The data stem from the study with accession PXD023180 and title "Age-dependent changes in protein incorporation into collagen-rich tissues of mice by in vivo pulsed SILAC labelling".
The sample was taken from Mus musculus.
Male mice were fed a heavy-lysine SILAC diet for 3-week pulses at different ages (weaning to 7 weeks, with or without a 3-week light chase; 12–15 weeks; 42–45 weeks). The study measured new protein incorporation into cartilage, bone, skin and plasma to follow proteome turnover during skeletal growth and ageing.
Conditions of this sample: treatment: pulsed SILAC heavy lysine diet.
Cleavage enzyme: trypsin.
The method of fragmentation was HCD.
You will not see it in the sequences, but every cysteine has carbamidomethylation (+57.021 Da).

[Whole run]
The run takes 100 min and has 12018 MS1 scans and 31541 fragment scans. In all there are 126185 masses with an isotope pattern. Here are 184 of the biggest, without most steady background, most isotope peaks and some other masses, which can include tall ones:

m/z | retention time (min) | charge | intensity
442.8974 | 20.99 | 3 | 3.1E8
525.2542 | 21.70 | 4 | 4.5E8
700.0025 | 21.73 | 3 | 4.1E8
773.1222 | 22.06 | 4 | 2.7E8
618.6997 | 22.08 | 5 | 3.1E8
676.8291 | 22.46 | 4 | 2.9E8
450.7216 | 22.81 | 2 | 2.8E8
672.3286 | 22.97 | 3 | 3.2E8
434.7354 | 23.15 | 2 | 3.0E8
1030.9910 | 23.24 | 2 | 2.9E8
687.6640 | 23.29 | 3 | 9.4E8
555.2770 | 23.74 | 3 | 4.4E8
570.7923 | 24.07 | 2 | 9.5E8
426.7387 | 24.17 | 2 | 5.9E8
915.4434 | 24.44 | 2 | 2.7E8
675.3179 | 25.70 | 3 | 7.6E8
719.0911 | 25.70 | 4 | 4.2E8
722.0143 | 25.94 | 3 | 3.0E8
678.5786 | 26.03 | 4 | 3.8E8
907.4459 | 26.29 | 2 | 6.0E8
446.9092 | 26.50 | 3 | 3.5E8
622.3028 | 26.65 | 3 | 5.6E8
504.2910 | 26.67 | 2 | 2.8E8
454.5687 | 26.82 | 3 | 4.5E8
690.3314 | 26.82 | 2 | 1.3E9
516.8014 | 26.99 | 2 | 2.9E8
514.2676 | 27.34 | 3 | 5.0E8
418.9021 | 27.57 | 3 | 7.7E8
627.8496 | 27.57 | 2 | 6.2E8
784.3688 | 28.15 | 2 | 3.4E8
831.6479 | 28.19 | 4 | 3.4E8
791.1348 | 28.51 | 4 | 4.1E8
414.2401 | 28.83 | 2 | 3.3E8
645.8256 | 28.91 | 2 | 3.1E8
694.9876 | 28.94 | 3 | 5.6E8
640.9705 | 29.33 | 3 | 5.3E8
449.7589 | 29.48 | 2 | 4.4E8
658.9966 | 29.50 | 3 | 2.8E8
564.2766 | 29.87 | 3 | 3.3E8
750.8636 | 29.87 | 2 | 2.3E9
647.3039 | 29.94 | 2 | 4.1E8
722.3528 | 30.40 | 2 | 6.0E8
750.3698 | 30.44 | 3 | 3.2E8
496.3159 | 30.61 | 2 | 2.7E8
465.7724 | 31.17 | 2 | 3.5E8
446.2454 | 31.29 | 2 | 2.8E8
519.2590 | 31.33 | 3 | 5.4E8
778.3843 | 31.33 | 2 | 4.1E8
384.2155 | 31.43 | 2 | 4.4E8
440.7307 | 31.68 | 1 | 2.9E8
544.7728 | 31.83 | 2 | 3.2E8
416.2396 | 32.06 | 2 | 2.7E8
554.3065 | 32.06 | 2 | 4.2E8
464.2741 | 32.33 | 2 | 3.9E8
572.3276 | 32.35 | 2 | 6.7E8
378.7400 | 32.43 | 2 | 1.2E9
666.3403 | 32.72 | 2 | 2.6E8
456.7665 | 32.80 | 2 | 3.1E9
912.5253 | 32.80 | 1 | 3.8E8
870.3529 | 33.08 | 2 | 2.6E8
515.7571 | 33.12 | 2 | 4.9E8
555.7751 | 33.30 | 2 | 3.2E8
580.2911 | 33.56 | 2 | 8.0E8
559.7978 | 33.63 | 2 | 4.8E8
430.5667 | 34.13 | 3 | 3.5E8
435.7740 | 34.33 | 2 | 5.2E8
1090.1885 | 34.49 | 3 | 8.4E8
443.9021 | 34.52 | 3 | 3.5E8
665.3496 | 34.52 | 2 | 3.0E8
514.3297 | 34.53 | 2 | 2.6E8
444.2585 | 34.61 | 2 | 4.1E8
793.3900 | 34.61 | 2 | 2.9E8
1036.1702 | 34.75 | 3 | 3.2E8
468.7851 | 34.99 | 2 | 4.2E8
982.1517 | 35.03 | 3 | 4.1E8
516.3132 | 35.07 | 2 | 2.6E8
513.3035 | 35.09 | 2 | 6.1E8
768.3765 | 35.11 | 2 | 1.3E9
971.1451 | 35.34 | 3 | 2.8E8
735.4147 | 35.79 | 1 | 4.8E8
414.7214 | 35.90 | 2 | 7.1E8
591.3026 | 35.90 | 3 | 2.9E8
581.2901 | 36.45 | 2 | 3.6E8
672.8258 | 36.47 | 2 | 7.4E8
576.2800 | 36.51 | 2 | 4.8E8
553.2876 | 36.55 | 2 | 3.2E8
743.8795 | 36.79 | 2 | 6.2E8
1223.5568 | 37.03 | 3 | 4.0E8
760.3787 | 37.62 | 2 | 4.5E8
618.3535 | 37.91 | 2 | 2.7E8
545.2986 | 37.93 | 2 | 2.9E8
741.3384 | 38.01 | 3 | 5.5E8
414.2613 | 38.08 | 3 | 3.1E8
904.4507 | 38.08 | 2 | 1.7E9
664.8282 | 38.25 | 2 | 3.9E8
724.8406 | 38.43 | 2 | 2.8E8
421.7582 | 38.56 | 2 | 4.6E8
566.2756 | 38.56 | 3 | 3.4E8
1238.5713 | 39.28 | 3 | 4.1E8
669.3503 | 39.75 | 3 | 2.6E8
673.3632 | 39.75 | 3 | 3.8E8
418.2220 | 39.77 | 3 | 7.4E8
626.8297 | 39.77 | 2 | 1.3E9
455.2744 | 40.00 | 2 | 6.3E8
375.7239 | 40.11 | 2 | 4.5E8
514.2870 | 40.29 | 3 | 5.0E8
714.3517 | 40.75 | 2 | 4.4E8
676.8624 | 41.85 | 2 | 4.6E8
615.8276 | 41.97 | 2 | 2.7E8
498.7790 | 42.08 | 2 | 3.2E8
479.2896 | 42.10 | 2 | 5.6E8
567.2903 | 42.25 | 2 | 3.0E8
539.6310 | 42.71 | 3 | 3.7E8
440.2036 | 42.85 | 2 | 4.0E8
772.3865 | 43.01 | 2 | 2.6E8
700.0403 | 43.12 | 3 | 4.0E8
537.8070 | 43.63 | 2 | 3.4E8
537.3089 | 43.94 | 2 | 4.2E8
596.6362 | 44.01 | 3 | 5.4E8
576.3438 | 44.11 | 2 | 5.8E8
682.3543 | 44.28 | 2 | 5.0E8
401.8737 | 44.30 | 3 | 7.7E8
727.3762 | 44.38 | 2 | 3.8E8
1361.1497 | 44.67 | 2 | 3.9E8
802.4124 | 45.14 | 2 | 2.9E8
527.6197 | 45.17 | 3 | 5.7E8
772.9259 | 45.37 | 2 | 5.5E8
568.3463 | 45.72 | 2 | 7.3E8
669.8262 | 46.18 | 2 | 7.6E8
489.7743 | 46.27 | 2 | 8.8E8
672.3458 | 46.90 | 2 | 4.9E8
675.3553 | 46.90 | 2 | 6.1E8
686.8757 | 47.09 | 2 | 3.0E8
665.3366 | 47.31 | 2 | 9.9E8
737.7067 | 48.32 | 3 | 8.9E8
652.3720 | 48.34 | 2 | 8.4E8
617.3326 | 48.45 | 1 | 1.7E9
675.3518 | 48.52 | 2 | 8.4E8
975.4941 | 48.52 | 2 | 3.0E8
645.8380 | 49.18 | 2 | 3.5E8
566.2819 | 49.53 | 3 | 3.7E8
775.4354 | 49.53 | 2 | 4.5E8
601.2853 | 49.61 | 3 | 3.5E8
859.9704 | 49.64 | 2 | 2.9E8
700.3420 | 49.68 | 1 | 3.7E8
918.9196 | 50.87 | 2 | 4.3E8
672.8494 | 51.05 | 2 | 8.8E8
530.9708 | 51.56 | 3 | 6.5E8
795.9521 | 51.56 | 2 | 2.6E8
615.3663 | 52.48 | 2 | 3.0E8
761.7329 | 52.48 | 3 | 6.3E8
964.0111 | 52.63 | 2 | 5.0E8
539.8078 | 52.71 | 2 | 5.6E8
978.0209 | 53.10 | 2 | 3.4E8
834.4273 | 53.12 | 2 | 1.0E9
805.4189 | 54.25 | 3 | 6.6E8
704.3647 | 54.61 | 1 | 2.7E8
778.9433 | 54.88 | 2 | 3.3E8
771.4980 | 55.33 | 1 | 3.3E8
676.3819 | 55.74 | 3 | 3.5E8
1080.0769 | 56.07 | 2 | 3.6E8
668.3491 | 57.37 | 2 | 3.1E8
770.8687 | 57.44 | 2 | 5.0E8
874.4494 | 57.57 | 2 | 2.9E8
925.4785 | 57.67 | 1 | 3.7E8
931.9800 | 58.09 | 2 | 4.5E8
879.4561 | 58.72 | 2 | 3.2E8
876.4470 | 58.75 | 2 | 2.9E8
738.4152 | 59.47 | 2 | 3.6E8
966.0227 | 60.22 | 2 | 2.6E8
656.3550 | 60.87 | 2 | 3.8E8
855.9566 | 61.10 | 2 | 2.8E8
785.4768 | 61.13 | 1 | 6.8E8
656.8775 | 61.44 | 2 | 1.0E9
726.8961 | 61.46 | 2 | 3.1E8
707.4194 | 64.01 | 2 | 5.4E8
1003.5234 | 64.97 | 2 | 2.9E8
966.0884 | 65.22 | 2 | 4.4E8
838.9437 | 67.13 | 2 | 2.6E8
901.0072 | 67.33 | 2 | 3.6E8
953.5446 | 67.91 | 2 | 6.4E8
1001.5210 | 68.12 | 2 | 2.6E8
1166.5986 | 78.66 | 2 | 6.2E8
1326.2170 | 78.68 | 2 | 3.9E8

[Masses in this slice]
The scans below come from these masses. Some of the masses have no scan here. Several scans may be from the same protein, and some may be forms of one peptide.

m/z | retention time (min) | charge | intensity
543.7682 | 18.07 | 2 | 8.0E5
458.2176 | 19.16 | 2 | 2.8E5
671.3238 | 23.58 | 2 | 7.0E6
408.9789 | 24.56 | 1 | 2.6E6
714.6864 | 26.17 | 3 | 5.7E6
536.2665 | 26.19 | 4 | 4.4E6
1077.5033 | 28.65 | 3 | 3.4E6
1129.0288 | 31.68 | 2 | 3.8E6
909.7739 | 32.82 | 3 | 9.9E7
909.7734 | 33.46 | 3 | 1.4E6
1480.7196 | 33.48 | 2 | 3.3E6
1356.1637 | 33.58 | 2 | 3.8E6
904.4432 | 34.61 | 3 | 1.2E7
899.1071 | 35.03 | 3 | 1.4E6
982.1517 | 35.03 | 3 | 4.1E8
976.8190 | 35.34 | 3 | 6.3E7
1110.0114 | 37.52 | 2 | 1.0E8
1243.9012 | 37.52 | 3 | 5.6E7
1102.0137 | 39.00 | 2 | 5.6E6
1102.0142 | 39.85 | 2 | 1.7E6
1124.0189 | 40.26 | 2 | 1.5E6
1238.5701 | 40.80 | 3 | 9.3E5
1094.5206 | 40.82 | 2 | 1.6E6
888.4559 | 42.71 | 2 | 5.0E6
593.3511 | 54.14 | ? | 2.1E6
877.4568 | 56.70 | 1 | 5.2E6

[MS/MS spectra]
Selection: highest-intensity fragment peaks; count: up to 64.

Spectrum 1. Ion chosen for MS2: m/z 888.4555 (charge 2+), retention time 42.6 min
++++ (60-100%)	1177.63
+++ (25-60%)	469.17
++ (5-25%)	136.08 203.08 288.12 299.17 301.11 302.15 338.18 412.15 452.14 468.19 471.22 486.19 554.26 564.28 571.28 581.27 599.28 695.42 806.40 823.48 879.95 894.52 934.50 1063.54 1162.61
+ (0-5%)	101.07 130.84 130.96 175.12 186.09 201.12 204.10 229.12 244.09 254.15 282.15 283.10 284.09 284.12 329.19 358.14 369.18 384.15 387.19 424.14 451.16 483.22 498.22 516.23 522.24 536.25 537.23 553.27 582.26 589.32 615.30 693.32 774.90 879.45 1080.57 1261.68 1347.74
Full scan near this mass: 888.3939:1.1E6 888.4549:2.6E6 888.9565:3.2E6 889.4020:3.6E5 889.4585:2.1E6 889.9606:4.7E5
Best hit: QGDQGIPGEAGAPGLVGPR (99%)
From: Collagen alpha-1(II) chain (Col2a1, P28481)
Ions assigned:
a1+ 101.07
y1+ 175.12
b2+ 186.09
int(DQ) 244.09
int(VGP) 254.15
b3-H2O+ 283.10
b3-NH3+ 284.09
int(PGE) 284.12
int(QGI) 299.17
b3+ 301.11
y3+ 329.19
int(GDQG) 358.14
b4-NH3+ 412.15
b5-H2O+ 468.19
b5-NH3+ 469.17
int(PGEAGA) 483.22
b5+ 486.19
a6+ 571.28
b6-H2O+ 581.27
y13++ 589.32
b6+ 599.28
y7+ 695.42
y9+ 823.48
prec-H2O++ 879.45
prec-NH3++ 879.95
y10+ 894.52
y12+ 1080.57
y13+ 1177.63
y15+ 1347.74

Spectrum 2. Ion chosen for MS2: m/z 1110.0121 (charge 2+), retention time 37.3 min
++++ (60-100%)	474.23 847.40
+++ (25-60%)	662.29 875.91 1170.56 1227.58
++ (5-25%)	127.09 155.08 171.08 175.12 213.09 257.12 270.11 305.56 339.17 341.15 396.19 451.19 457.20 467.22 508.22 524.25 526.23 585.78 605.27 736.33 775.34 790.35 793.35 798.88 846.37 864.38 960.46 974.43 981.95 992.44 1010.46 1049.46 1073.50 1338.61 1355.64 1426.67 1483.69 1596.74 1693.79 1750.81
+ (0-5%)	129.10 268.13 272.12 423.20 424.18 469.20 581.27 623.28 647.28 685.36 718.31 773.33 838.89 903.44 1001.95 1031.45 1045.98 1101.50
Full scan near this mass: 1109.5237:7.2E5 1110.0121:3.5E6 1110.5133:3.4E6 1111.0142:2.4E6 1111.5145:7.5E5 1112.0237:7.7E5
Best hit: GAAGPDGPP[Oxidation]GAQGPP[Oxidation]GLQGMP[Oxidation]GER (75%)
From: Collagen alpha-1(II) chain (Col2a1, P28481), if the peptide is right
Ions assigned:
int(GP-CO) 127.09
int(GP) 155.08
int(P[Oxidation]G) 171.08
y1+ 175.12
int(PD) 213.09
b4+ 257.12
int(GPP[Oxidation]) 268.13
int(GPD) 270.11
int(PP[Oxidation]GA) 339.17
int(AGPD) 341.15
int(QGPP[Oxidation]) 396.19
b6-H2O+ 451.19
y4-NH3+ 457.20
int(PP[Oxidation]GAQ) 467.22
b6+ 469.20
y4+ 474.23
b7-H2O+ 508.22
int(PP[Oxidation]GAQG) 524.25
b7+ 526.23
y5+ 605.27
b8+ 623.28
y6+ 662.29
b9-H2O+ 718.31
b9+ 736.33
y7-NH3+ 773.33
b10-H2O+ 775.34
y7+ 790.35
b10+ 793.35
y16++ 798.88
y17-NH3++ 838.89
b11-H2O+ 846.37
y17++ 847.40
b11+ 864.38
y18++ 875.91
y8+ 903.44
y9+ 960.46
b12-H2O+ 974.43
y20++ 981.95
b12+ 992.44
y21-NH3++ 1001.95
y21++ 1010.46
b13-H2O+ 1031.45
y22++ 1045.98
b13+ 1049.46
y10+ 1073.50
prec-NH3++ 1101.50
y11+ 1170.56
y12+ 1227.58
y13-NH3+ 1338.61
y13+ 1355.64
y14+ 1426.67
y15+ 1483.69
y16+ 1596.74
y17+ 1693.79
y18+ 1750.81

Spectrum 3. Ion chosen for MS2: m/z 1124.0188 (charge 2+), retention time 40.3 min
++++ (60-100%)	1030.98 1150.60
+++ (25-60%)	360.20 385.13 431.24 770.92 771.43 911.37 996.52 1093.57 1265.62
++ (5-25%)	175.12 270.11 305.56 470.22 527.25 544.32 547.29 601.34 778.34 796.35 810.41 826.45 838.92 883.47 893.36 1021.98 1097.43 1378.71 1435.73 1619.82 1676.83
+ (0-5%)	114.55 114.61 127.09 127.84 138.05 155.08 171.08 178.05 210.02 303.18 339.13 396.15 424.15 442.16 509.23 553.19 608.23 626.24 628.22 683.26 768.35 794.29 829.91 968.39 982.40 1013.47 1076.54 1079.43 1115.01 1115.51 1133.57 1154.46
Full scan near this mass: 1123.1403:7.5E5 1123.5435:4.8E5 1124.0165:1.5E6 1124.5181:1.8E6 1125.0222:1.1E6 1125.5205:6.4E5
Best hit: GEPGDDGPSGLDGPP[Oxidation]GPQGLAGQR (75%)
From: Collagen alpha-1(II) chain (Col2a1, P28481), if the peptide is right
Ions assigned:
int(PG-CO) 127.09
int(PG) 155.08
int(P[Oxidation]G) 171.08
y1+ 175.12
int(PGD) 270.11
y2+ 303.18
y3+ 360.20
int(PGDD) 385.13
y4+ 431.24
int(PGDDG) 442.16
int(PSGLD) 470.22
int(PSGLDG) 527.25
y5+ 544.32
b6-H2O+ 553.19
y6+ 601.34
b7+ 628.22
b9-H2O+ 794.29
y17++ 810.41
y8+ 826.45
y18-H2O++ 829.91
y18++ 838.92
y9+ 883.47
y10+ 996.52
y22-H2O++ 1021.98
y22++ 1030.98
y11-NH3+ 1076.54
b12-H2O+ 1079.43
y11+ 1093.57
b12+ 1097.43
prec-H2O++ 1115.01
prec-NH3++ 1115.51
y12-NH3+ 1133.57
y12+ 1150.60
b13+ 1154.46
y13+ 1265.62
y14+ 1378.71
y15+ 1435.73
y17+ 1619.82
y18+ 1676.83

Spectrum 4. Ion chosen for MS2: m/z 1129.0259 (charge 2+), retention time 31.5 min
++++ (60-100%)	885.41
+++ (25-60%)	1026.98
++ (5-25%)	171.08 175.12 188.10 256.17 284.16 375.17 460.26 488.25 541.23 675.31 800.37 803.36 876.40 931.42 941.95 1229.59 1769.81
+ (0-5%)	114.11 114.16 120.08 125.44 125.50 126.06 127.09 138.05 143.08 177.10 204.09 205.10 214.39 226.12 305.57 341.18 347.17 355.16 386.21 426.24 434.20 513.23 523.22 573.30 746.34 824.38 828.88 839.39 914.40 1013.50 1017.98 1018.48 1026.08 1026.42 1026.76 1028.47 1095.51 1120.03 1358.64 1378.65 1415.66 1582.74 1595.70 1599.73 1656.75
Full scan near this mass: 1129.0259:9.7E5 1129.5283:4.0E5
Best hit: GFP[Oxidation]GLP[Oxidation]GPSGEP[Oxidation]GKQGAP[Oxidation]GASGDR (75%)
From: Collagen alpha-1(II) chain (Col2a1, P28481), if the peptide is right
Ions assigned:
Imm-F 120.08
int(P[Oxidation]G-CO) 143.08
int(P[Oxidation]G) 171.08
y1+ 175.12
a2+ 177.10
b2+ 205.10
int(P[Oxidation]GL) 284.16
int(GLP[Oxidation]G) 341.18
y3+ 347.17
int(P[Oxidation]GPS) 355.16
b4+ 375.17
y4+ 434.20
a5+ 460.26
b5+ 488.25
int(P[Oxidation]GPSGE) 541.23
y7+ 675.31
y8+ 746.34
y17++ 800.37
y9+ 803.36
y18++ 828.88
y19-H2O++ 876.40
y19++ 885.41
y10-NH3+ 914.40
y10+ 931.42
y20++ 941.95
y22-H2O++ 1017.98
y22-NH3++ 1018.48
y22++ 1026.98
b11+ 1028.47
prec-H2O++ 1120.03
y13+ 1229.59
y14+ 1358.64
y15+ 1415.66
b17+ 1582.74
y17+ 1599.73
y18+ 1656.75
y19+ 1769.81

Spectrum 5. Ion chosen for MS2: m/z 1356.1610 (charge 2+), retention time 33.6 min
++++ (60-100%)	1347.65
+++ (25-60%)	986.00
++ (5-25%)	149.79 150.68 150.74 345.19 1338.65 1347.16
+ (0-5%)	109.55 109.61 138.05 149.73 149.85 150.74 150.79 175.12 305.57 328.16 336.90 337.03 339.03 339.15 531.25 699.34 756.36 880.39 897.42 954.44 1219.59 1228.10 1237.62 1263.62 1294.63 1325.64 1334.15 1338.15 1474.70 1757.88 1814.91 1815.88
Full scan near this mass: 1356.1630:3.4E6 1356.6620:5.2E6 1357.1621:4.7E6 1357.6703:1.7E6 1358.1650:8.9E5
Best hit: QGAPGASGDRGPP[Oxidation]GPVGPP[Oxidation]GLTGPAGEP[Oxidation]GR (30%)
From: Collagen alpha-1(II) chain (Col2a1, P28481), if the peptide is right
Ions assigned:
y1+ 175.12
y3-NH3+ 328.16
y3+ 345.19
y5+ 531.25
y7+ 699.34
y8+ 756.36
b10-NH3+ 880.39
b10+ 897.42
b11+ 954.44
y21++ 986.00
y27++ 1228.10
y13+ 1237.62
y28++ 1263.62
y14+ 1294.63
prec-H2O++ 1347.16
prec-NH3++ 1347.65
b17+ 1474.70
y19+ 1757.88
y20+ 1814.91
y20+ 13C 1815.88

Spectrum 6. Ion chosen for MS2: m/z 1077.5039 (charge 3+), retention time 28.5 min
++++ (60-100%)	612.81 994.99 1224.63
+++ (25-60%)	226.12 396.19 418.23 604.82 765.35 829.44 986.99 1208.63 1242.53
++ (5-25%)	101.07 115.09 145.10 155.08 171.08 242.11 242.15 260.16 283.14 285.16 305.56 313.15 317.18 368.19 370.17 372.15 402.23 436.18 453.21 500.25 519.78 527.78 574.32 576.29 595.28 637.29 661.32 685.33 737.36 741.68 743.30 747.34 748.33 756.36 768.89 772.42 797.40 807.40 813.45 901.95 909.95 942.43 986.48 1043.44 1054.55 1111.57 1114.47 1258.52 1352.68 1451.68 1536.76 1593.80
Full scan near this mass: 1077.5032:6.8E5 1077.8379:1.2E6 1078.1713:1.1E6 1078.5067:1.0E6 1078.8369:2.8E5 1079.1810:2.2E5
Best hit: GDQGEAGQKGDAGAP[Oxidation]GPQGPSGAP[Oxidation]GPQGPTGVTGP[Oxidation]K (70%)
From: Collagen alpha-1(II) chain (Col2a1, P28481), if the peptide is right
Ions assigned:
Imm-Q 101.07
int(GP) 155.08
int(P[Oxidation]G) 171.08
int(PQ) 226.12
int(GAP[Oxidation]) 242.11
y2-H2O+ 242.15
y2+ 260.16
int(GPQ) 283.14
int(AGAP[Oxidation]) 313.15
y3+ 317.18
int(QGPS) 370.17
int(P[Oxidation]GPQ) 396.19
y4+ 418.23
int(P[Oxidation]GPQG) 453.21
y11++ 527.78
y6+ 574.32
y13++ 612.81
b8+ 743.30
y17++ 768.89
y8+ 772.42
y18++ 797.40
y9+ 829.44
y20++ 909.95
y22++ 994.99
b11+ 1043.44
y11+ 1054.55
y12+ 1111.57
b12+ 1114.47
y13+ 1224.63
b14+ 1242.53
y15+ 1352.68
y17+ 1536.76
y18+ 1593.80

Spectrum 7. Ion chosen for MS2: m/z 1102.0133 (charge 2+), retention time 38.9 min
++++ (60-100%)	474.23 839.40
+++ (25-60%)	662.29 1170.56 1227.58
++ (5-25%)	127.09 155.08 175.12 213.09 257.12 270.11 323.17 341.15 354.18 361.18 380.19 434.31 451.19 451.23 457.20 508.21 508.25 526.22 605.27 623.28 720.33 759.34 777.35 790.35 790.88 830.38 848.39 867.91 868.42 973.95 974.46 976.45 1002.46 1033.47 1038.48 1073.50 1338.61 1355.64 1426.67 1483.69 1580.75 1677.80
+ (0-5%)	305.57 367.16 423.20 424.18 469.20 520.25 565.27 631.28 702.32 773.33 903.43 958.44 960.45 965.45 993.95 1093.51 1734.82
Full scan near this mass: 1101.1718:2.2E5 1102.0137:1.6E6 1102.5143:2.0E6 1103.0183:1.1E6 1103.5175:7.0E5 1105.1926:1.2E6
Best hit: GAAGPDGPPGAQGPP[Oxidation]GLQGMP[Oxidation]GER (75%)
From: Collagen alpha-1(II) chain (Col2a1, P28481), if the peptide is right
Ions assigned:
int(GP-CO) 127.09
int(GP) 155.08
y1+ 175.12
int(PD) 213.09
b4+ 257.12
int(GPD) 270.11
int(PPGA) 323.17
int(AGPD) 341.15
b5+ 354.18
y3+ 361.18
int(PDGP) 367.16
b6-H2O+ 451.19
int(PPGAQ) 451.23
y4-NH3+ 457.20
b6+ 469.20
y4+ 474.23
b7-H2O+ 508.21
int(PPGAQG) 508.25
b7+ 526.22
y5+ 605.27
b8+ 623.28
y6+ 662.29
b9-H2O+ 702.32
b9+ 720.33
b10-H2O+ 759.34
y7-NH3+ 773.33
b10+ 777.35
y7+ 790.35
y16++ 790.88
b11-H2O+ 830.38
y17++ 839.40
b11+ 848.39
y18++ 867.91
y18++ 13C 868.42
y8+ 903.43
b12-H2O+ 958.44
y9+ 960.45
y20-NH3++ 965.45
y20++ 973.95
y20++ 13C 974.46
b12+ 976.45
y21-NH3++ 993.95
y21++ 1002.46
b13+ 1033.47
y10+ 1073.50
y11+ 1170.56
y12+ 1227.58
y13-NH3+ 1338.61
y13+ 1355.64
y14+ 1426.67
y15+ 1483.69
y16+ 1580.75
y17+ 1677.80
y18+ 1734.82

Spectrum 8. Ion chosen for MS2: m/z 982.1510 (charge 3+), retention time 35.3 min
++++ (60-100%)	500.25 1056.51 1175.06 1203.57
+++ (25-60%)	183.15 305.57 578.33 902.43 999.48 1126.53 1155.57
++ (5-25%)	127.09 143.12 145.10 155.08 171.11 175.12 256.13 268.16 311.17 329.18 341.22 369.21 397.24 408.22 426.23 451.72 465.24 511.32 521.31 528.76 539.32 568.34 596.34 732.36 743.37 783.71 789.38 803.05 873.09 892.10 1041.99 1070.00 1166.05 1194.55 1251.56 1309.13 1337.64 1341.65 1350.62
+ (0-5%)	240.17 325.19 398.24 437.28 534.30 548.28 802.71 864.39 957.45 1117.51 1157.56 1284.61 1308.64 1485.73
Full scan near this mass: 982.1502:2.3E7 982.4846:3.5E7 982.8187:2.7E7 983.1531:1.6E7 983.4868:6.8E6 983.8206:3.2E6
Best hit: GLTGPIGPP[Oxidation]GP[Oxidation]AGANGEKGEVGPP[Oxidation]GPSGSTGAR (60%)
From: Collagen alpha-1(II) chain (Col2a1, P28481), if the peptide is right
Ions assigned:
int(GP-CO) 127.09
a2+ 143.12
int(GP) 155.08
b2+ 171.11
y1+ 175.12
int(TGP) 256.13
int(GPI) 268.16
b4-H2O+ 311.17
int(GPIG) 325.19
b4+ 329.18
int(LTGP) 369.21
a5+ 398.24
b5-H2O+ 408.22
b5+ 426.23
y10++ 451.72
y11++ 500.25
a6+ 511.32
b6-H2O+ 521.31
y12++ 528.76
b6+ 539.32
y6+ 548.28
a7+ 568.34
b7-H2O+ 578.33
b7+ 596.34
y8+ 732.36
y9+ 789.38
y10+ 902.43
y11+ 999.48
y12+ 1056.51
y24++ 1070.00
y25++ 1126.53
y13+ 1155.57
y26-H2O++ 1166.05
y26++ 1175.06
y27++ 1203.57
y14+ 1284.61
y29++ 1308.64
y29++ 13C 1309.13
y15+ 1341.65

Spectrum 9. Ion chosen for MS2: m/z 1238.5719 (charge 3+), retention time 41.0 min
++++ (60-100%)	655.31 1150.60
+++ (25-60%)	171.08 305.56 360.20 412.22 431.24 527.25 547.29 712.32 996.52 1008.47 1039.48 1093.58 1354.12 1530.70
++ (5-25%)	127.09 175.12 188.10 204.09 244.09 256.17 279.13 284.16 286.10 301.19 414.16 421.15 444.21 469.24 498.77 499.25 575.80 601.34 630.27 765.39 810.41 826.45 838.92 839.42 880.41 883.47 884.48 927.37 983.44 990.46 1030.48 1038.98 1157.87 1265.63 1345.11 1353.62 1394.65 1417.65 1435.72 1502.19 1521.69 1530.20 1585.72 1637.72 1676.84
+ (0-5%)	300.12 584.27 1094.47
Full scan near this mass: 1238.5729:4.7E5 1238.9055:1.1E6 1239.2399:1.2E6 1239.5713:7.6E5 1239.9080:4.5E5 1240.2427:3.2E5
Best hit: AGDP[Oxidation]GLQGPAGAP[Oxidation]GEKGEP[Oxidation]GDDGP[Oxidation]SGLDGPP[Oxidation]GPQGLAGQR (65%) or AGDP[Oxidation]GLQGP[Oxidation]AGAP[Oxidation]GEKGEP[Oxidation]GDDGPSGLDGPP[Oxidation]GPQGLAGQR (10%)
From: Collagen alpha-1(II) chain (Col2a1, P28481), if the peptide is right
Ions assigned (best match):
int(P[Oxidation]G) 171.08
y1+ 175.12
b3+ 244.09
int(P[Oxidation]GL) 284.16
int(GDP[Oxidation]) 286.10
int(P[Oxidation]GE) 300.12
y3+ 360.20
int(P[Oxidation]GLQ) 412.22
b5+ 414.16
y4+ 431.24
int(EKGE) 444.21
int(P[Oxidation]GLQG) 469.24
y10++ 498.77
a6+ 499.25
b6+ 527.25
y11++ 547.29
y12++ 575.80
y6+ 601.34
b7+ 655.31
b8+ 712.32
y8+ 826.45
b10+ 880.41
y9+ 883.47
y9+ 13C 884.48
y21++ 990.46
y10+ 996.52
b12+ 1008.47
y11+ 1093.58
y12+ 1150.60
y13+ 1265.63
y28-NH3++ 1345.11
y28++ 1353.62
y28++ 13C 1354.12
y30++ 1417.65
y33-NH3++ 1521.69
y33++ 1530.20
y33++ 13C 1530.70

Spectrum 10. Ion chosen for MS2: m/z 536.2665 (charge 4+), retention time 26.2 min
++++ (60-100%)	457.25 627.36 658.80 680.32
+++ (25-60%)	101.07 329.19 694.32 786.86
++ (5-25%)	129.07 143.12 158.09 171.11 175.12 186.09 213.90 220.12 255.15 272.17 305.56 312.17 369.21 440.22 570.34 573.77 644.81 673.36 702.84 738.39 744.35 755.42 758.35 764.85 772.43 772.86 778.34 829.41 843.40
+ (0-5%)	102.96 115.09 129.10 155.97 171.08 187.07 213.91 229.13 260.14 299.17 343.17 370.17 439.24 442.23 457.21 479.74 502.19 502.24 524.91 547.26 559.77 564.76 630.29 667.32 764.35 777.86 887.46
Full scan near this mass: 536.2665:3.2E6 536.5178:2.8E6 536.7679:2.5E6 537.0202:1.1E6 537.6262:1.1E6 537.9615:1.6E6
Best hit: GERGFP[Oxidation]GERGSP[Oxidation]GAQGLQGPR (65%)
From: Collagen alpha-1(II) chain (Col2a1, P28481), if the peptide is right
Ions assigned:
Imm-Q 101.07
int(GA) 129.07
int(GL-CO) 143.12
y1-NH3+ 158.09
int(P[Oxidation]G) 171.08
int(GL) 171.11
y1+ 175.12
int(QG) 186.09
b2+ 187.07
y4++ 229.13
y2-NH3+ 255.15
y2+ 272.17
int(QGL) 299.17
y3-NH3+ 312.17
y3+ 329.19
b3+ 343.17
int(P[Oxidation]GAQ) 370.17
y4-H2O+ 439.24
y4-NH3+ 440.22
y4+ 457.25
b16+++ 524.91
b5+ 547.26
b11-H2O++ 564.76
y5+ 570.34
b11++ 573.77
y6+ 627.36
b12++ 630.29
b13++ 658.80
b14++ 694.32
y7-NH3+ 738.39
y7+ 755.42
b15++ 758.35
b16-H2O++ 777.86
b16-NH3++ 778.34
b16++ 786.86
b17++ 843.40

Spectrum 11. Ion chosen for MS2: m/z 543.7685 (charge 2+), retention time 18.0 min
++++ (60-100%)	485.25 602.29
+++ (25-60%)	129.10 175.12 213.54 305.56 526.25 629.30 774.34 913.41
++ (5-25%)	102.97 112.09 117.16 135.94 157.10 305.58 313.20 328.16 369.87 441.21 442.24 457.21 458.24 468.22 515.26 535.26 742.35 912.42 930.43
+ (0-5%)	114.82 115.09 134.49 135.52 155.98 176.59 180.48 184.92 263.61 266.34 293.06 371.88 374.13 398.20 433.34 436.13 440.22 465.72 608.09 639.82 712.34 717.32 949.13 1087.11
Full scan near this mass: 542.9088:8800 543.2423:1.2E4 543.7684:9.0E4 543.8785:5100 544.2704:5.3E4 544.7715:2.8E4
Best hit: GVRGDSGP[Oxidation]P[Oxidation]GR (75%)
From: Collagen alpha-1(II) chain (Col2a1, P28481), if the peptide is right
Ions assigned:
Imm-R-NH3 112.09
a2+ 129.10
b2+ 157.10
y1+ 175.12
b3+ 313.20
y3-NH3+ 328.16
y4-H2O+ 440.22
y4-NH3+ 441.21
y9-NH3++ 457.21
y4+ 458.24
y9++ 465.72
b5-NH3+ 468.22
b5+ 485.25
y5+ 515.26
prec-NH3++ 535.26
y6+ 602.29
b7+ 629.30
y7+ 717.32
b8+ 742.35
y8+ 774.34
b10+ 912.42
y9-NH3+ 913.41

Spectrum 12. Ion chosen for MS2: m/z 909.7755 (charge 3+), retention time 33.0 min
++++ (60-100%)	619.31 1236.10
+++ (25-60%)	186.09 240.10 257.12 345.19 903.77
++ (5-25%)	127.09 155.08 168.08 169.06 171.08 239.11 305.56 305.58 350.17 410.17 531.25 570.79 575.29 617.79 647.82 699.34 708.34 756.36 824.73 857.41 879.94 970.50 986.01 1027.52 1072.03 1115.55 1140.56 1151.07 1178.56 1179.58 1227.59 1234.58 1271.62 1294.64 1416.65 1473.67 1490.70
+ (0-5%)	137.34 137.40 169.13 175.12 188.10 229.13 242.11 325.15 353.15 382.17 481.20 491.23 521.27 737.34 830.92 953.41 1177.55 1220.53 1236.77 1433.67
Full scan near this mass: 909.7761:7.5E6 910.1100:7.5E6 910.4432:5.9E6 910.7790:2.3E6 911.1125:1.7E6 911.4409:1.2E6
Best hit: unidentified

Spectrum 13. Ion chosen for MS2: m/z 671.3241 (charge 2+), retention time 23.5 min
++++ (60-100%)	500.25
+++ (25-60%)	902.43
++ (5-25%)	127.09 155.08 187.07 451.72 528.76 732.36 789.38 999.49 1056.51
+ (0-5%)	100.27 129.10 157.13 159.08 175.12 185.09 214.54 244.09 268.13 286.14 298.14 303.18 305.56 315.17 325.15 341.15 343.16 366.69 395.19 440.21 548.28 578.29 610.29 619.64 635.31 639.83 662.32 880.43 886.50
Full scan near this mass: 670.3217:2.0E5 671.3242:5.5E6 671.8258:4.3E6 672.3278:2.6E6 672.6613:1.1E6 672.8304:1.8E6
Best hit: GEVGPP[Oxidation]GPSGSTGAR (75%)
From: Collagen alpha-1(II) chain (Col2a1, P28481), if the peptide is right
Ions assigned:
int(GP-CO) 127.09
int(GP) 155.08
a2+ 159.08
y1+ 175.12
int(PS) 185.09
b2+ 187.07
b3-H2O+ 268.13
b3+ 286.14
y3+ 303.18
a4+ 315.17
b4-H2O+ 325.15
b4+ 343.16
y8++ 366.69
y9++ 395.19
b5+ 440.21
y10++ 451.72
y11++ 500.25
y12++ 528.76
y6+ 548.28
y13++ 578.29
b7+ 610.29
y7+ 635.31
prec-H2O++ 662.32
y8+ 732.36
y9+ 789.38
y10+ 902.43
y11+ 999.49
y12+ 1056.51

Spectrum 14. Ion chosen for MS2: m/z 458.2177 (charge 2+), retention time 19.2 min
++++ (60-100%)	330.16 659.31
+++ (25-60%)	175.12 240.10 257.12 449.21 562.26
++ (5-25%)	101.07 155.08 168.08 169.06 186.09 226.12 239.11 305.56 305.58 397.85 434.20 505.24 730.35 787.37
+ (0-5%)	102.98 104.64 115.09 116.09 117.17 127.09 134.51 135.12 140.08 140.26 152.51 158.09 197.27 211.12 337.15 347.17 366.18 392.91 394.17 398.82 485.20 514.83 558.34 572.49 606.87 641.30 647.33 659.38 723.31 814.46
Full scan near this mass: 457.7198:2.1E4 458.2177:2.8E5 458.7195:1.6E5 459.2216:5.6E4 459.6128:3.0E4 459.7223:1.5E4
Best hit: QGAPGASGDR (99%)
From: Collagen alpha-1(II) chain (Col2a1, P28481)
Ions assigned:
a1+ 101.07
int(PG-CO) 127.09
int(PG) 155.08
a2+ 158.09
b2-H2O+ 168.08
b2-NH3+ 169.06
y1+ 175.12
b2+ 186.09
int(GAP) 226.12
b3-H2O+ 239.11
b3-NH3+ 240.10
b3+ 257.12
y7++ 330.16
b4-NH3+ 337.15
y3+ 347.17
b5-NH3+ 394.17
y4+ 434.20
prec-H2O++ 449.21
int(PGASGD) 485.20
y5+ 505.24
y6+ 562.26
y7-H2O+ 641.30
y7+ 659.31
b9-H2O+ 723.31
y8+ 730.35
y9+ 787.37

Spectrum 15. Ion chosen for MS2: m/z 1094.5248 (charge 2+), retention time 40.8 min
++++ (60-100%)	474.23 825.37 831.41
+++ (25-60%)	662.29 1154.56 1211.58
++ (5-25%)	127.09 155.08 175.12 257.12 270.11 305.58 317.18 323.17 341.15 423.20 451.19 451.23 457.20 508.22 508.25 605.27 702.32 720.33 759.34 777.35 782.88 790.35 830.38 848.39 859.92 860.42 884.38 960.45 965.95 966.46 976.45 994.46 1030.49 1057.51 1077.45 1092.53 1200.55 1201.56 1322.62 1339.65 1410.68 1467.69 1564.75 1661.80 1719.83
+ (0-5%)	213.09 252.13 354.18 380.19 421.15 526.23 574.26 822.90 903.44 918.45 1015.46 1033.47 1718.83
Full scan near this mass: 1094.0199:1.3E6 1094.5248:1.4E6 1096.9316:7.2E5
Best hit: GAAGPDGPPGAQGPPGLQGMP[Oxidation]GER selected as M+1 (90%)
From: Collagen alpha-1(II) chain (Col2a1, P28481)
Ions assigned:
int(GP-CO) 127.09
int(GP) 155.08
y1+ 175.12
int(PD) 213.09
int(GPP) 252.13
b4+ 257.12
int(GPD) 270.11
int(PPGA) 323.17
int(AGPD) 341.15
b5+ 354.18
int(QGPP) 380.19
b6-H2O+ 451.19
int(PPGAQ) 451.23
y4-NH3+ 457.20
y4+ 474.23
b7-H2O+ 508.22
int(PPGAQG) 508.25
b7+ 526.23
y5+ 605.27
y6+ 662.29
b9-H2O+ 702.32
b9+ 720.33
b10-H2O+ 759.34
b10+ 777.35
y16++ 782.88
y7+ 790.35
y17-NH3++ 822.90
b11-H2O+ 830.38
y17++ 831.41
b11+ 848.39
y18++ 859.92
y18++ 13C 860.42
y8+ 903.44
y9+ 960.45
y20++ 965.95
y20++ 13C 966.46
b12+ 976.45
y21++ 994.46
b13-H2O+ 1015.46
b13+ 1033.47
y10+ 1057.51
y11+ 1154.56
y12+ 1211.58
y13-NH3+ 1322.62
y13+ 1339.65
y14+ 1410.68
y15+ 1467.69
y16+ 1564.75
y17+ 1661.80
y18+ 1718.83
y18+ 13C 1719.83

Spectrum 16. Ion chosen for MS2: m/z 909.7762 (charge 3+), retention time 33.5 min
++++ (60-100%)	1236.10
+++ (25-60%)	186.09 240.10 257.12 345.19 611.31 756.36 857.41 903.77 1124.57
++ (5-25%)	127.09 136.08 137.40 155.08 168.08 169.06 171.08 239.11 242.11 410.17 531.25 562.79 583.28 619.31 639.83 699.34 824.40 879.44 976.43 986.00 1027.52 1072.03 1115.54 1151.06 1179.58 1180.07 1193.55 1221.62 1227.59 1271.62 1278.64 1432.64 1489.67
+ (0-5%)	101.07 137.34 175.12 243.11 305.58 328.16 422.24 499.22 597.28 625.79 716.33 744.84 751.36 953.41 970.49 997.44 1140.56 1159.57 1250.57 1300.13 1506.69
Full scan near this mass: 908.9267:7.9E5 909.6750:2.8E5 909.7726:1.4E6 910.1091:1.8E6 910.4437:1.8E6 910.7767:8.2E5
Best hit: unidentified

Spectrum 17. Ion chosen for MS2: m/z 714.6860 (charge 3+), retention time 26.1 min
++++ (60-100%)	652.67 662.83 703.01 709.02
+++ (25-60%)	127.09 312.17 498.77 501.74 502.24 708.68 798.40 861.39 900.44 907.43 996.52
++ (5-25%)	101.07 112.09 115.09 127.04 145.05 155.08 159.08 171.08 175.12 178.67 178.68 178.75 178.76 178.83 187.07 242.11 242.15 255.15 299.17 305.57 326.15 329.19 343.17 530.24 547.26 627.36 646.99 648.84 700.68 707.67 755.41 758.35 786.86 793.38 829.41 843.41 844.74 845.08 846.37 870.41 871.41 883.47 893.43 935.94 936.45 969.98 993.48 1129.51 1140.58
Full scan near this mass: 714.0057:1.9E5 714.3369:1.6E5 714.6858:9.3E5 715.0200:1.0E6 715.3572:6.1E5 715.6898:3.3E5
Best hit: GERGFP[Oxidation]GERGSP[Oxidation]GAQGLQGPR (70%)
From: Collagen alpha-1(II) chain (Col2a1, P28481), if the peptide is right
Ions assigned:
Imm-Q 101.07
Imm-R-NH3 112.09
int(GP-CO) 127.09
int(GP) 155.08
a2+ 159.08
int(P[Oxidation]G) 171.08
y1+ 175.12
b2+ 187.07
int(P[Oxidation]GA) 242.11
int(LQ) 242.15
y2-NH3+ 255.15
int(QGL) 299.17
y3-NH3+ 312.17
b3-NH3+ 326.15
y3+ 329.19
b3+ 343.17
y10++ 498.77
b9++ 501.74
b9++ 13C 502.24
b5+ 547.26
y6+ 627.36
y13++ 648.84
y19+++ 652.67
prec-H2O+++ 708.68
prec-NH3+++ 709.02
y7+ 755.41
b15++ 758.35
b16++ 786.86
y16++ 798.40
b17++ 843.41
b8+ 846.37
y9+ 883.47
y18++ 900.44
b18++ 907.43
b19++ 935.94
b19++ 13C 936.45
y19-NH3++ 969.98
y10+ 996.52
b11-NH3+ 1129.51
y12+ 1140.58

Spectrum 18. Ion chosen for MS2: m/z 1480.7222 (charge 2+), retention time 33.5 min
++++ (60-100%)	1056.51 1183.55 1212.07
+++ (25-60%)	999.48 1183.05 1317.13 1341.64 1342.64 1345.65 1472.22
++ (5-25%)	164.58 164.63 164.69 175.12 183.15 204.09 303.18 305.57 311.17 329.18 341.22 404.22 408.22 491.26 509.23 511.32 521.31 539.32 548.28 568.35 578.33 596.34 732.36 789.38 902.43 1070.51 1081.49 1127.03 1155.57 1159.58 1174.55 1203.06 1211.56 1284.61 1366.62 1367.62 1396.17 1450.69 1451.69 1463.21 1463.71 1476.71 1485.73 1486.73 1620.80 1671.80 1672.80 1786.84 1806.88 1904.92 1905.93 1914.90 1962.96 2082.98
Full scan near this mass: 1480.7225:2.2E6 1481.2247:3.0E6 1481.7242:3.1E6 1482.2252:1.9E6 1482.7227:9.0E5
Best hit: no peptide assigned

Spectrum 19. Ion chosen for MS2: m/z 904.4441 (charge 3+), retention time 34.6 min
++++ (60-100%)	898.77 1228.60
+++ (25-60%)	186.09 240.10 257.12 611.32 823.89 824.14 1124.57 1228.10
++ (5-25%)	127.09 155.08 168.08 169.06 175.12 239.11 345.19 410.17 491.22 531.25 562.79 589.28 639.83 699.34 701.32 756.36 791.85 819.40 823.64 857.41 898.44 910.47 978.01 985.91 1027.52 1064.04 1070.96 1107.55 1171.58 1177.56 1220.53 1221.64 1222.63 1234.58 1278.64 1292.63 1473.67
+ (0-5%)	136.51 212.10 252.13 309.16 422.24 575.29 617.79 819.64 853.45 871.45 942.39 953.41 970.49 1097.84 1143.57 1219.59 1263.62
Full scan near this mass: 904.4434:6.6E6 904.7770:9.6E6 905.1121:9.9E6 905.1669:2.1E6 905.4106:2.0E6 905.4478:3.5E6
Against scan 14, the neutral mass is about 1795.89 Da heavier. Shared peaks include that scan's b2+, b3+ and y1+. Moved by the same mass, divided by the ion's charge: scan 14's y7++ to 1228.10 (y27++ here).
Best hit: QGAP[Oxidation]GASGDRGPP[Oxidation]GPVGPPGLTGPAGEP[Oxidation]GR (70%)
From: Collagen alpha-1(II) chain (Col2a1, P28481), if the peptide is right
Ions assigned:
int(GP-CO) 127.09
int(GP) 155.08
b2-H2O+ 168.08
b2-NH3+ 169.06
y1+ 175.12
b2+ 186.09
b3-H2O+ 239.11
b3-NH3+ 240.10
int(GPP) 252.13
b3+ 257.12
int(GPPG) 309.16
y3+ 345.19
b5-NH3+ 410.17
y5+ 531.25
y12++ 562.79
y13++ 611.32
y14++ 639.83
y7+ 699.34
y8+ 756.36
y9+ 857.41
prec-H2O+++ 898.44
prec-NH3+++ 898.77
b11-NH3+ 953.41
y10+ 970.49
y21++ 978.01
y11+ 1027.52
y23++ 1064.04
y24++ 1107.55
y12+ 1124.57
y26++ 1171.58
b14-NH3+ 1220.53
y27++ 1228.10
y27++ 13C 1228.60
y28++ 1263.62
y14+ 1278.64
b17-NH3+ 1473.67

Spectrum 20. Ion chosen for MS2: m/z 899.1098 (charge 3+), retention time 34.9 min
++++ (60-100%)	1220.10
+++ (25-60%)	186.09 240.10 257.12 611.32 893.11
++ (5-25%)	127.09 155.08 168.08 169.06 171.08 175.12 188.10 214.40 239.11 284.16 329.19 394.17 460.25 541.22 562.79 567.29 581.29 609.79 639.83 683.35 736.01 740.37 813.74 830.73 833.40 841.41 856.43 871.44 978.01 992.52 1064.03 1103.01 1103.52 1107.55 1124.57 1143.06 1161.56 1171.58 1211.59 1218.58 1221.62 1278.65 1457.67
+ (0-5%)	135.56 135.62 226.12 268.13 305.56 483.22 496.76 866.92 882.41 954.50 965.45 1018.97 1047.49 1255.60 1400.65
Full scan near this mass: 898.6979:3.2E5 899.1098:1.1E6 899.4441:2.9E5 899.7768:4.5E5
Relative to scan 14, the neutral mass is about 1779.89 Da heavier. Recurring here: scan 14's b2+, b3+ and y1+. Moved by the same mass, divided by the ion's charge: that scan's y7++ to 1220.10 (y27++ here).
Best hit: QGAPGASGDRGPP[Oxidation]GPVGPP[Oxidation]GLTGPAGEPGR (65%)
From: Collagen alpha-1(II) chain (Col2a1, P28481), if the peptide is right
Ions assigned:
int(PG-CO) 127.09
int(PG) 155.08
b2-H2O+ 168.08
b2-NH3+ 169.06
int(P[Oxidation]G) 171.08
y1+ 175.12
b2+ 186.09
int(GAP) 226.12
b3-H2O+ 239.11
b3-NH3+ 240.10
b3+ 257.12
int(GPP[Oxidation]) 268.13
int(P[Oxidation]GL) 284.16
y3+ 329.19
b5-NH3+ 394.17
y12++ 562.79
y13++ 611.32
y14++ 639.83
y7+ 683.35
y8+ 740.37
y27+++ 813.74
y9+ 841.41
y29+++ 856.43
prec-H2O+++ 893.11
y10+ 954.50
y21++ 978.01
y23++ 1064.03
y24++ 1107.55
y12+ 1124.57
y25++ 1143.06
y26++ 1171.58
y27-NH3++ 1211.59
y27++ 1220.10
y13+ 1221.62
y14+ 1278.65
b16-NH3+ 1400.65
b17-NH3+ 1457.67

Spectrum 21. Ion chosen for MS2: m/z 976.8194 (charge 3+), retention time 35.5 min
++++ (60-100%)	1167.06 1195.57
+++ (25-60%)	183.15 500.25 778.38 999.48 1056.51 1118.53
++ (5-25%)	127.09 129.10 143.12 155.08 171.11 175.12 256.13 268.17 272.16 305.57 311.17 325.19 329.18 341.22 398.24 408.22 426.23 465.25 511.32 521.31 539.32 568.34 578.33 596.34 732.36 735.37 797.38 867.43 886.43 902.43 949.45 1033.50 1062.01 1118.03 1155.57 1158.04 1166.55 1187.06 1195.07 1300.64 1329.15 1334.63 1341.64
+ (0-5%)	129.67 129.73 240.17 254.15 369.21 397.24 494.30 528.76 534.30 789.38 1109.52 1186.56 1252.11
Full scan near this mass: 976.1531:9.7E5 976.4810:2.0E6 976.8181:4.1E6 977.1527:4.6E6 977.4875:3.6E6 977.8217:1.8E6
Best hit: GLTGPIGPP[Oxidation]GPAGANGEKGEVGPP[Oxidation]GPSGSTGAR (70%)
From: Collagen alpha-1(II) chain (Col2a1, P28481), if the peptide is right
Ions assigned:
int(GP-CO) 127.09
a2+ 143.12
int(GP) 155.08
b2+ 171.11
y1+ 175.12
b3-H2O+ 254.15
int(TGP) 256.13
int(GPI) 268.17
b3+ 272.16
b4-H2O+ 311.17
int(GPIG) 325.19
b4+ 329.18
int(LTGP) 369.21
a5+ 398.24
b5-H2O+ 408.22
b5+ 426.23
y11++ 500.25
a6+ 511.32
b6-H2O+ 521.31
y12++ 528.76
b6+ 539.32
a7+ 568.34
b7-H2O+ 578.33
b7+ 596.34
y8+ 732.36
y16++ 735.37
y9+ 789.38
y30+++ 886.43
y10+ 902.43
y21++ 949.45
y11+ 999.48
y23++ 1033.50
y12+ 1056.51
y24++ 1062.01
y25-H2O++ 1109.52
y25++ 1118.53
y13+ 1155.57
y26-H2O++ 1158.04
y26++ 1167.06
y27-H2O++ 1186.56
y27-NH3++ 1187.06
y27++ 1195.57
y28++ 1252.11
y29++ 1300.64
y30++ 1329.15
y15+ 1341.64

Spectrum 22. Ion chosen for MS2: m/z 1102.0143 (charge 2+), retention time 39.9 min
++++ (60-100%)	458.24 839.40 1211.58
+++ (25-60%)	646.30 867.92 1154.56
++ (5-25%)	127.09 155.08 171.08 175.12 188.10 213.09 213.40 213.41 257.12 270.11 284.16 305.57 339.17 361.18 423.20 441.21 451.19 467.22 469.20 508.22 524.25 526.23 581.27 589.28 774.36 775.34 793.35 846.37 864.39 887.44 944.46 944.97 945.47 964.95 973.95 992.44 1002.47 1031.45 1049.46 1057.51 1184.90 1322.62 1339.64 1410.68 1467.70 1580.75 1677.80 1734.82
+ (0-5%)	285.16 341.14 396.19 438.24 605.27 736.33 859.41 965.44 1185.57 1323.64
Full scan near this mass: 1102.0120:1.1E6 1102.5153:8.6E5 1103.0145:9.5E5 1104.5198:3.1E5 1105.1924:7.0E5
Best hit: GAAGPDGPP[Oxidation]GAQGPP[Oxidation]GLQGMPGER (90%)
From: Collagen alpha-1(II) chain (Col2a1, P28481)
Ions assigned:
int(GP-CO) 127.09
int(GP) 155.08
int(P[Oxidation]G) 171.08
y1+ 175.12
int(PD) 213.09
b4+ 257.12
int(GPD) 270.11
int(P[Oxidation]GL) 284.16
int(PP[Oxidation]GA) 339.17
int(AGPD) 341.14
y3+ 361.18
int(QGPP[Oxidation]) 396.19
y4-NH3+ 441.21
b6-H2O+ 451.19
y4+ 458.24
int(PP[Oxidation]GAQ) 467.22
b6+ 469.20
b7-H2O+ 508.22
int(PP[Oxidation]GAQG) 524.25
b7+ 526.23
y5+ 589.28
b8-H2O+ 605.27
y6+ 646.30
b9+ 736.33
y7+ 774.36
b10-H2O+ 775.34
b10+ 793.35
y17++ 839.40
b11-H2O+ 846.37
y18-NH3++ 859.41
b11+ 864.39
y18++ 867.92
y8+ 887.44
y9+ 944.46
y20-H2O++ 964.95
y20-NH3++ 965.44
y20++ 973.95
b12+ 992.44
y21++ 1002.47
b13-H2O+ 1031.45
b13+ 1049.46
y10+ 1057.51
y11+ 1154.56
y12+ 1211.58
y13-NH3+ 1322.62
y13-NH3+ 13C 1323.64
y13+ 1339.64
y14+ 1410.68
y15+ 1467.70
y16+ 1580.75
y17+ 1677.80
y18+ 1734.82

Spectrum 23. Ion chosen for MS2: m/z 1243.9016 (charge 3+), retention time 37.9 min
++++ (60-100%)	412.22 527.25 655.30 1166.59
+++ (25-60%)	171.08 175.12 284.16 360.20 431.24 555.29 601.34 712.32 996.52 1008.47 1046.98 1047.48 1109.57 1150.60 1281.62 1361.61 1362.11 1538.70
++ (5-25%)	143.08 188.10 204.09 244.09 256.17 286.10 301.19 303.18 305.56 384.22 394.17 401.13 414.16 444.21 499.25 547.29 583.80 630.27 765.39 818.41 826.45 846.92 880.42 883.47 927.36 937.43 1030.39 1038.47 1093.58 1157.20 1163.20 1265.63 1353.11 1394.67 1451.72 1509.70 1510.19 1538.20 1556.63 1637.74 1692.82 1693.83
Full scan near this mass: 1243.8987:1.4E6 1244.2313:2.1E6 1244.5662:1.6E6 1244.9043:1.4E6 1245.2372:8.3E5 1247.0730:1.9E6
Best hit: AGDP[Oxidation]GLQGPAGAP[Oxidation]GEKGEP[Oxidation]GDDGP[Oxidation]SGLDGP[Oxidation]P[Oxidation]GPQGLAGQR (60%) or AGDP[Oxidation]GLQGP[Oxidation]AGAP[Oxidation]GEKGEP[Oxidation]GDDGPSGLDGP[Oxidation]P[Oxidation]GPQGLAGQR (15%)
From: Collagen alpha-1(II) chain (Col2a1, P28481), if the peptide is right
Ions assigned (best match):
int(P[Oxidation]G-CO) 143.08
int(P[Oxidation]G) 171.08
y1+ 175.12
b3+ 244.09
int(P[Oxidation]GL) 284.16
int(GDP[Oxidation]) 286.10
y2+ 303.18
y3+ 360.20
int(P[Oxidation]GDD) 401.13
int(P[Oxidation]GLQ) 412.22
b5+ 414.16
y4+ 431.24
int(EKGE) 444.21
a6+ 499.25
b6+ 527.25
y11++ 555.29
y12++ 583.80
y6+ 601.34
b7+ 655.30
b8+ 712.32
y8+ 826.45
b10+ 880.42
y9+ 883.47
b11+ 937.43
y10+ 996.52
b12+ 1008.47
y11+ 1109.57
y12+ 1166.59
y13+ 1281.62
y28-NH3++ 1353.11
y28++ 1361.61
y28++ 13C 1362.11
y15+ 1451.72
y32++ 1509.70
y32++ 13C 1510.19
y33++ 1538.20
y33++ 13C 1538.70

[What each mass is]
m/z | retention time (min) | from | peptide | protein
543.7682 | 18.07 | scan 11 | GVRGDSGP[Oxidation]P[Oxidation]GR (uncertain) | Col2a1, if the peptide is right
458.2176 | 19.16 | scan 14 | QGAPGASGDR | Col2a1
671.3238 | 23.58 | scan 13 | GEVGPP[Oxidation]GPSGSTGAR (uncertain) | Col2a1, if the peptide is right
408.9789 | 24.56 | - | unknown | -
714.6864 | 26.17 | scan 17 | GERGFP[Oxidation]GERGSP[Oxidation]GAQGLQGPR (uncertain) | Col2a1, if the peptide is right
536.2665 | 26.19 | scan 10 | GERGFP[Oxidation]GERGSP[Oxidation]GAQGLQGPR (uncertain) | Col2a1, if the peptide is right
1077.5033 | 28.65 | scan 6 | GDQGEAGQKGDAGAP[Oxidation]GPQGPSGAP[Oxidation]GPQGPTGVTGP[Oxidation]K (uncertain) | Col2a1, if the peptide is right
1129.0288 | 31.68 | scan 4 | GFP[Oxidation]GLP[Oxidation]GPSGEP[Oxidation]GKQGAP[Oxidation]GASGDR (uncertain) | Col2a1, if the peptide is right
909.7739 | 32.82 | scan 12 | unknown | -
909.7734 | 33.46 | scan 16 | unknown | -
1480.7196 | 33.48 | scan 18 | unknown | -
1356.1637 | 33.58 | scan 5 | QGAPGASGDRGPP[Oxidation]GPVGPP[Oxidation]GLTGPAGEP[Oxidation]GR (only a guess) | Col2a1, if the peptide is right
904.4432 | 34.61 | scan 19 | QGAP[Oxidation]GASGDRGPP[Oxidation]GPVGPPGLTGPAGEP[Oxidation]GR (uncertain) | Col2a1, if the peptide is right
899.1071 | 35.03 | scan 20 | QGAPGASGDRGPP[Oxidation]GPVGPP[Oxidation]GLTGPAGEPGR (uncertain) | Col2a1, if the peptide is right
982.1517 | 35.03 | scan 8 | GLTGPIGPP[Oxidation]GP[Oxidation]AGANGEKGEVGPP[Oxidation]GPSGSTGAR (uncertain) | Col2a1, if the peptide is right
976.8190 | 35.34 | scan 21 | GLTGPIGPP[Oxidation]GPAGANGEKGEVGPP[Oxidation]GPSGSTGAR (uncertain) | Col2a1, if the peptide is right
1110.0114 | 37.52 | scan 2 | GAAGPDGPP[Oxidation]GAQGPP[Oxidation]GLQGMP[Oxidation]GER (uncertain) | Col2a1, if the peptide is right
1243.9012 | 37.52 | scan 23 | AGDP[Oxidation]GLQGPAGAP[Oxidation]GEKGEP[Oxidation]GDDGP[Oxidation]SGLDGP[Oxidation]P[Oxidation]GPQGLAGQR (uncertain) | Col2a1, if the peptide is right
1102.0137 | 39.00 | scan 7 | GAAGPDGPPGAQGPP[Oxidation]GLQGMP[Oxidation]GER (uncertain) | Col2a1, if the peptide is right
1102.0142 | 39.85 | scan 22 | GAAGPDGPP[Oxidation]GAQGPP[Oxidation]GLQGMPGER | Col2a1
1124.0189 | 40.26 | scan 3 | GEPGDDGPSGLDGPP[Oxidation]GPQGLAGQR (uncertain) | Col2a1, if the peptide is right
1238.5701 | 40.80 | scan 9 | AGDP[Oxidation]GLQGPAGAP[Oxidation]GEKGEP[Oxidation]GDDGP[Oxidation]SGLDGPP[Oxidation]GPQGLAGQR (uncertain) | Col2a1, if the peptide is right
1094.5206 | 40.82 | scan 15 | GAAGPDGPPGAQGPPGLQGMP[Oxidation]GER selected as M+1 | Col2a1
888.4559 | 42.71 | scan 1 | QGDQGIPGEAGAPGLVGPR | Col2a1
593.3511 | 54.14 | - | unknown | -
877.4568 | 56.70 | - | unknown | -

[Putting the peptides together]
- Scans 1, 14, 15 and 22: 3 peptides of Collagen alpha-1(II) chain (Col2a1, P28481). These scans cover residues 680-698, 732-755 and 1007-1016 of its 1487 residues. Scans 2, 3, 4, 5, 6, 7, 8, 9, 10, 11, 13, 17, 19, 20, 21 and 23 may belong here too.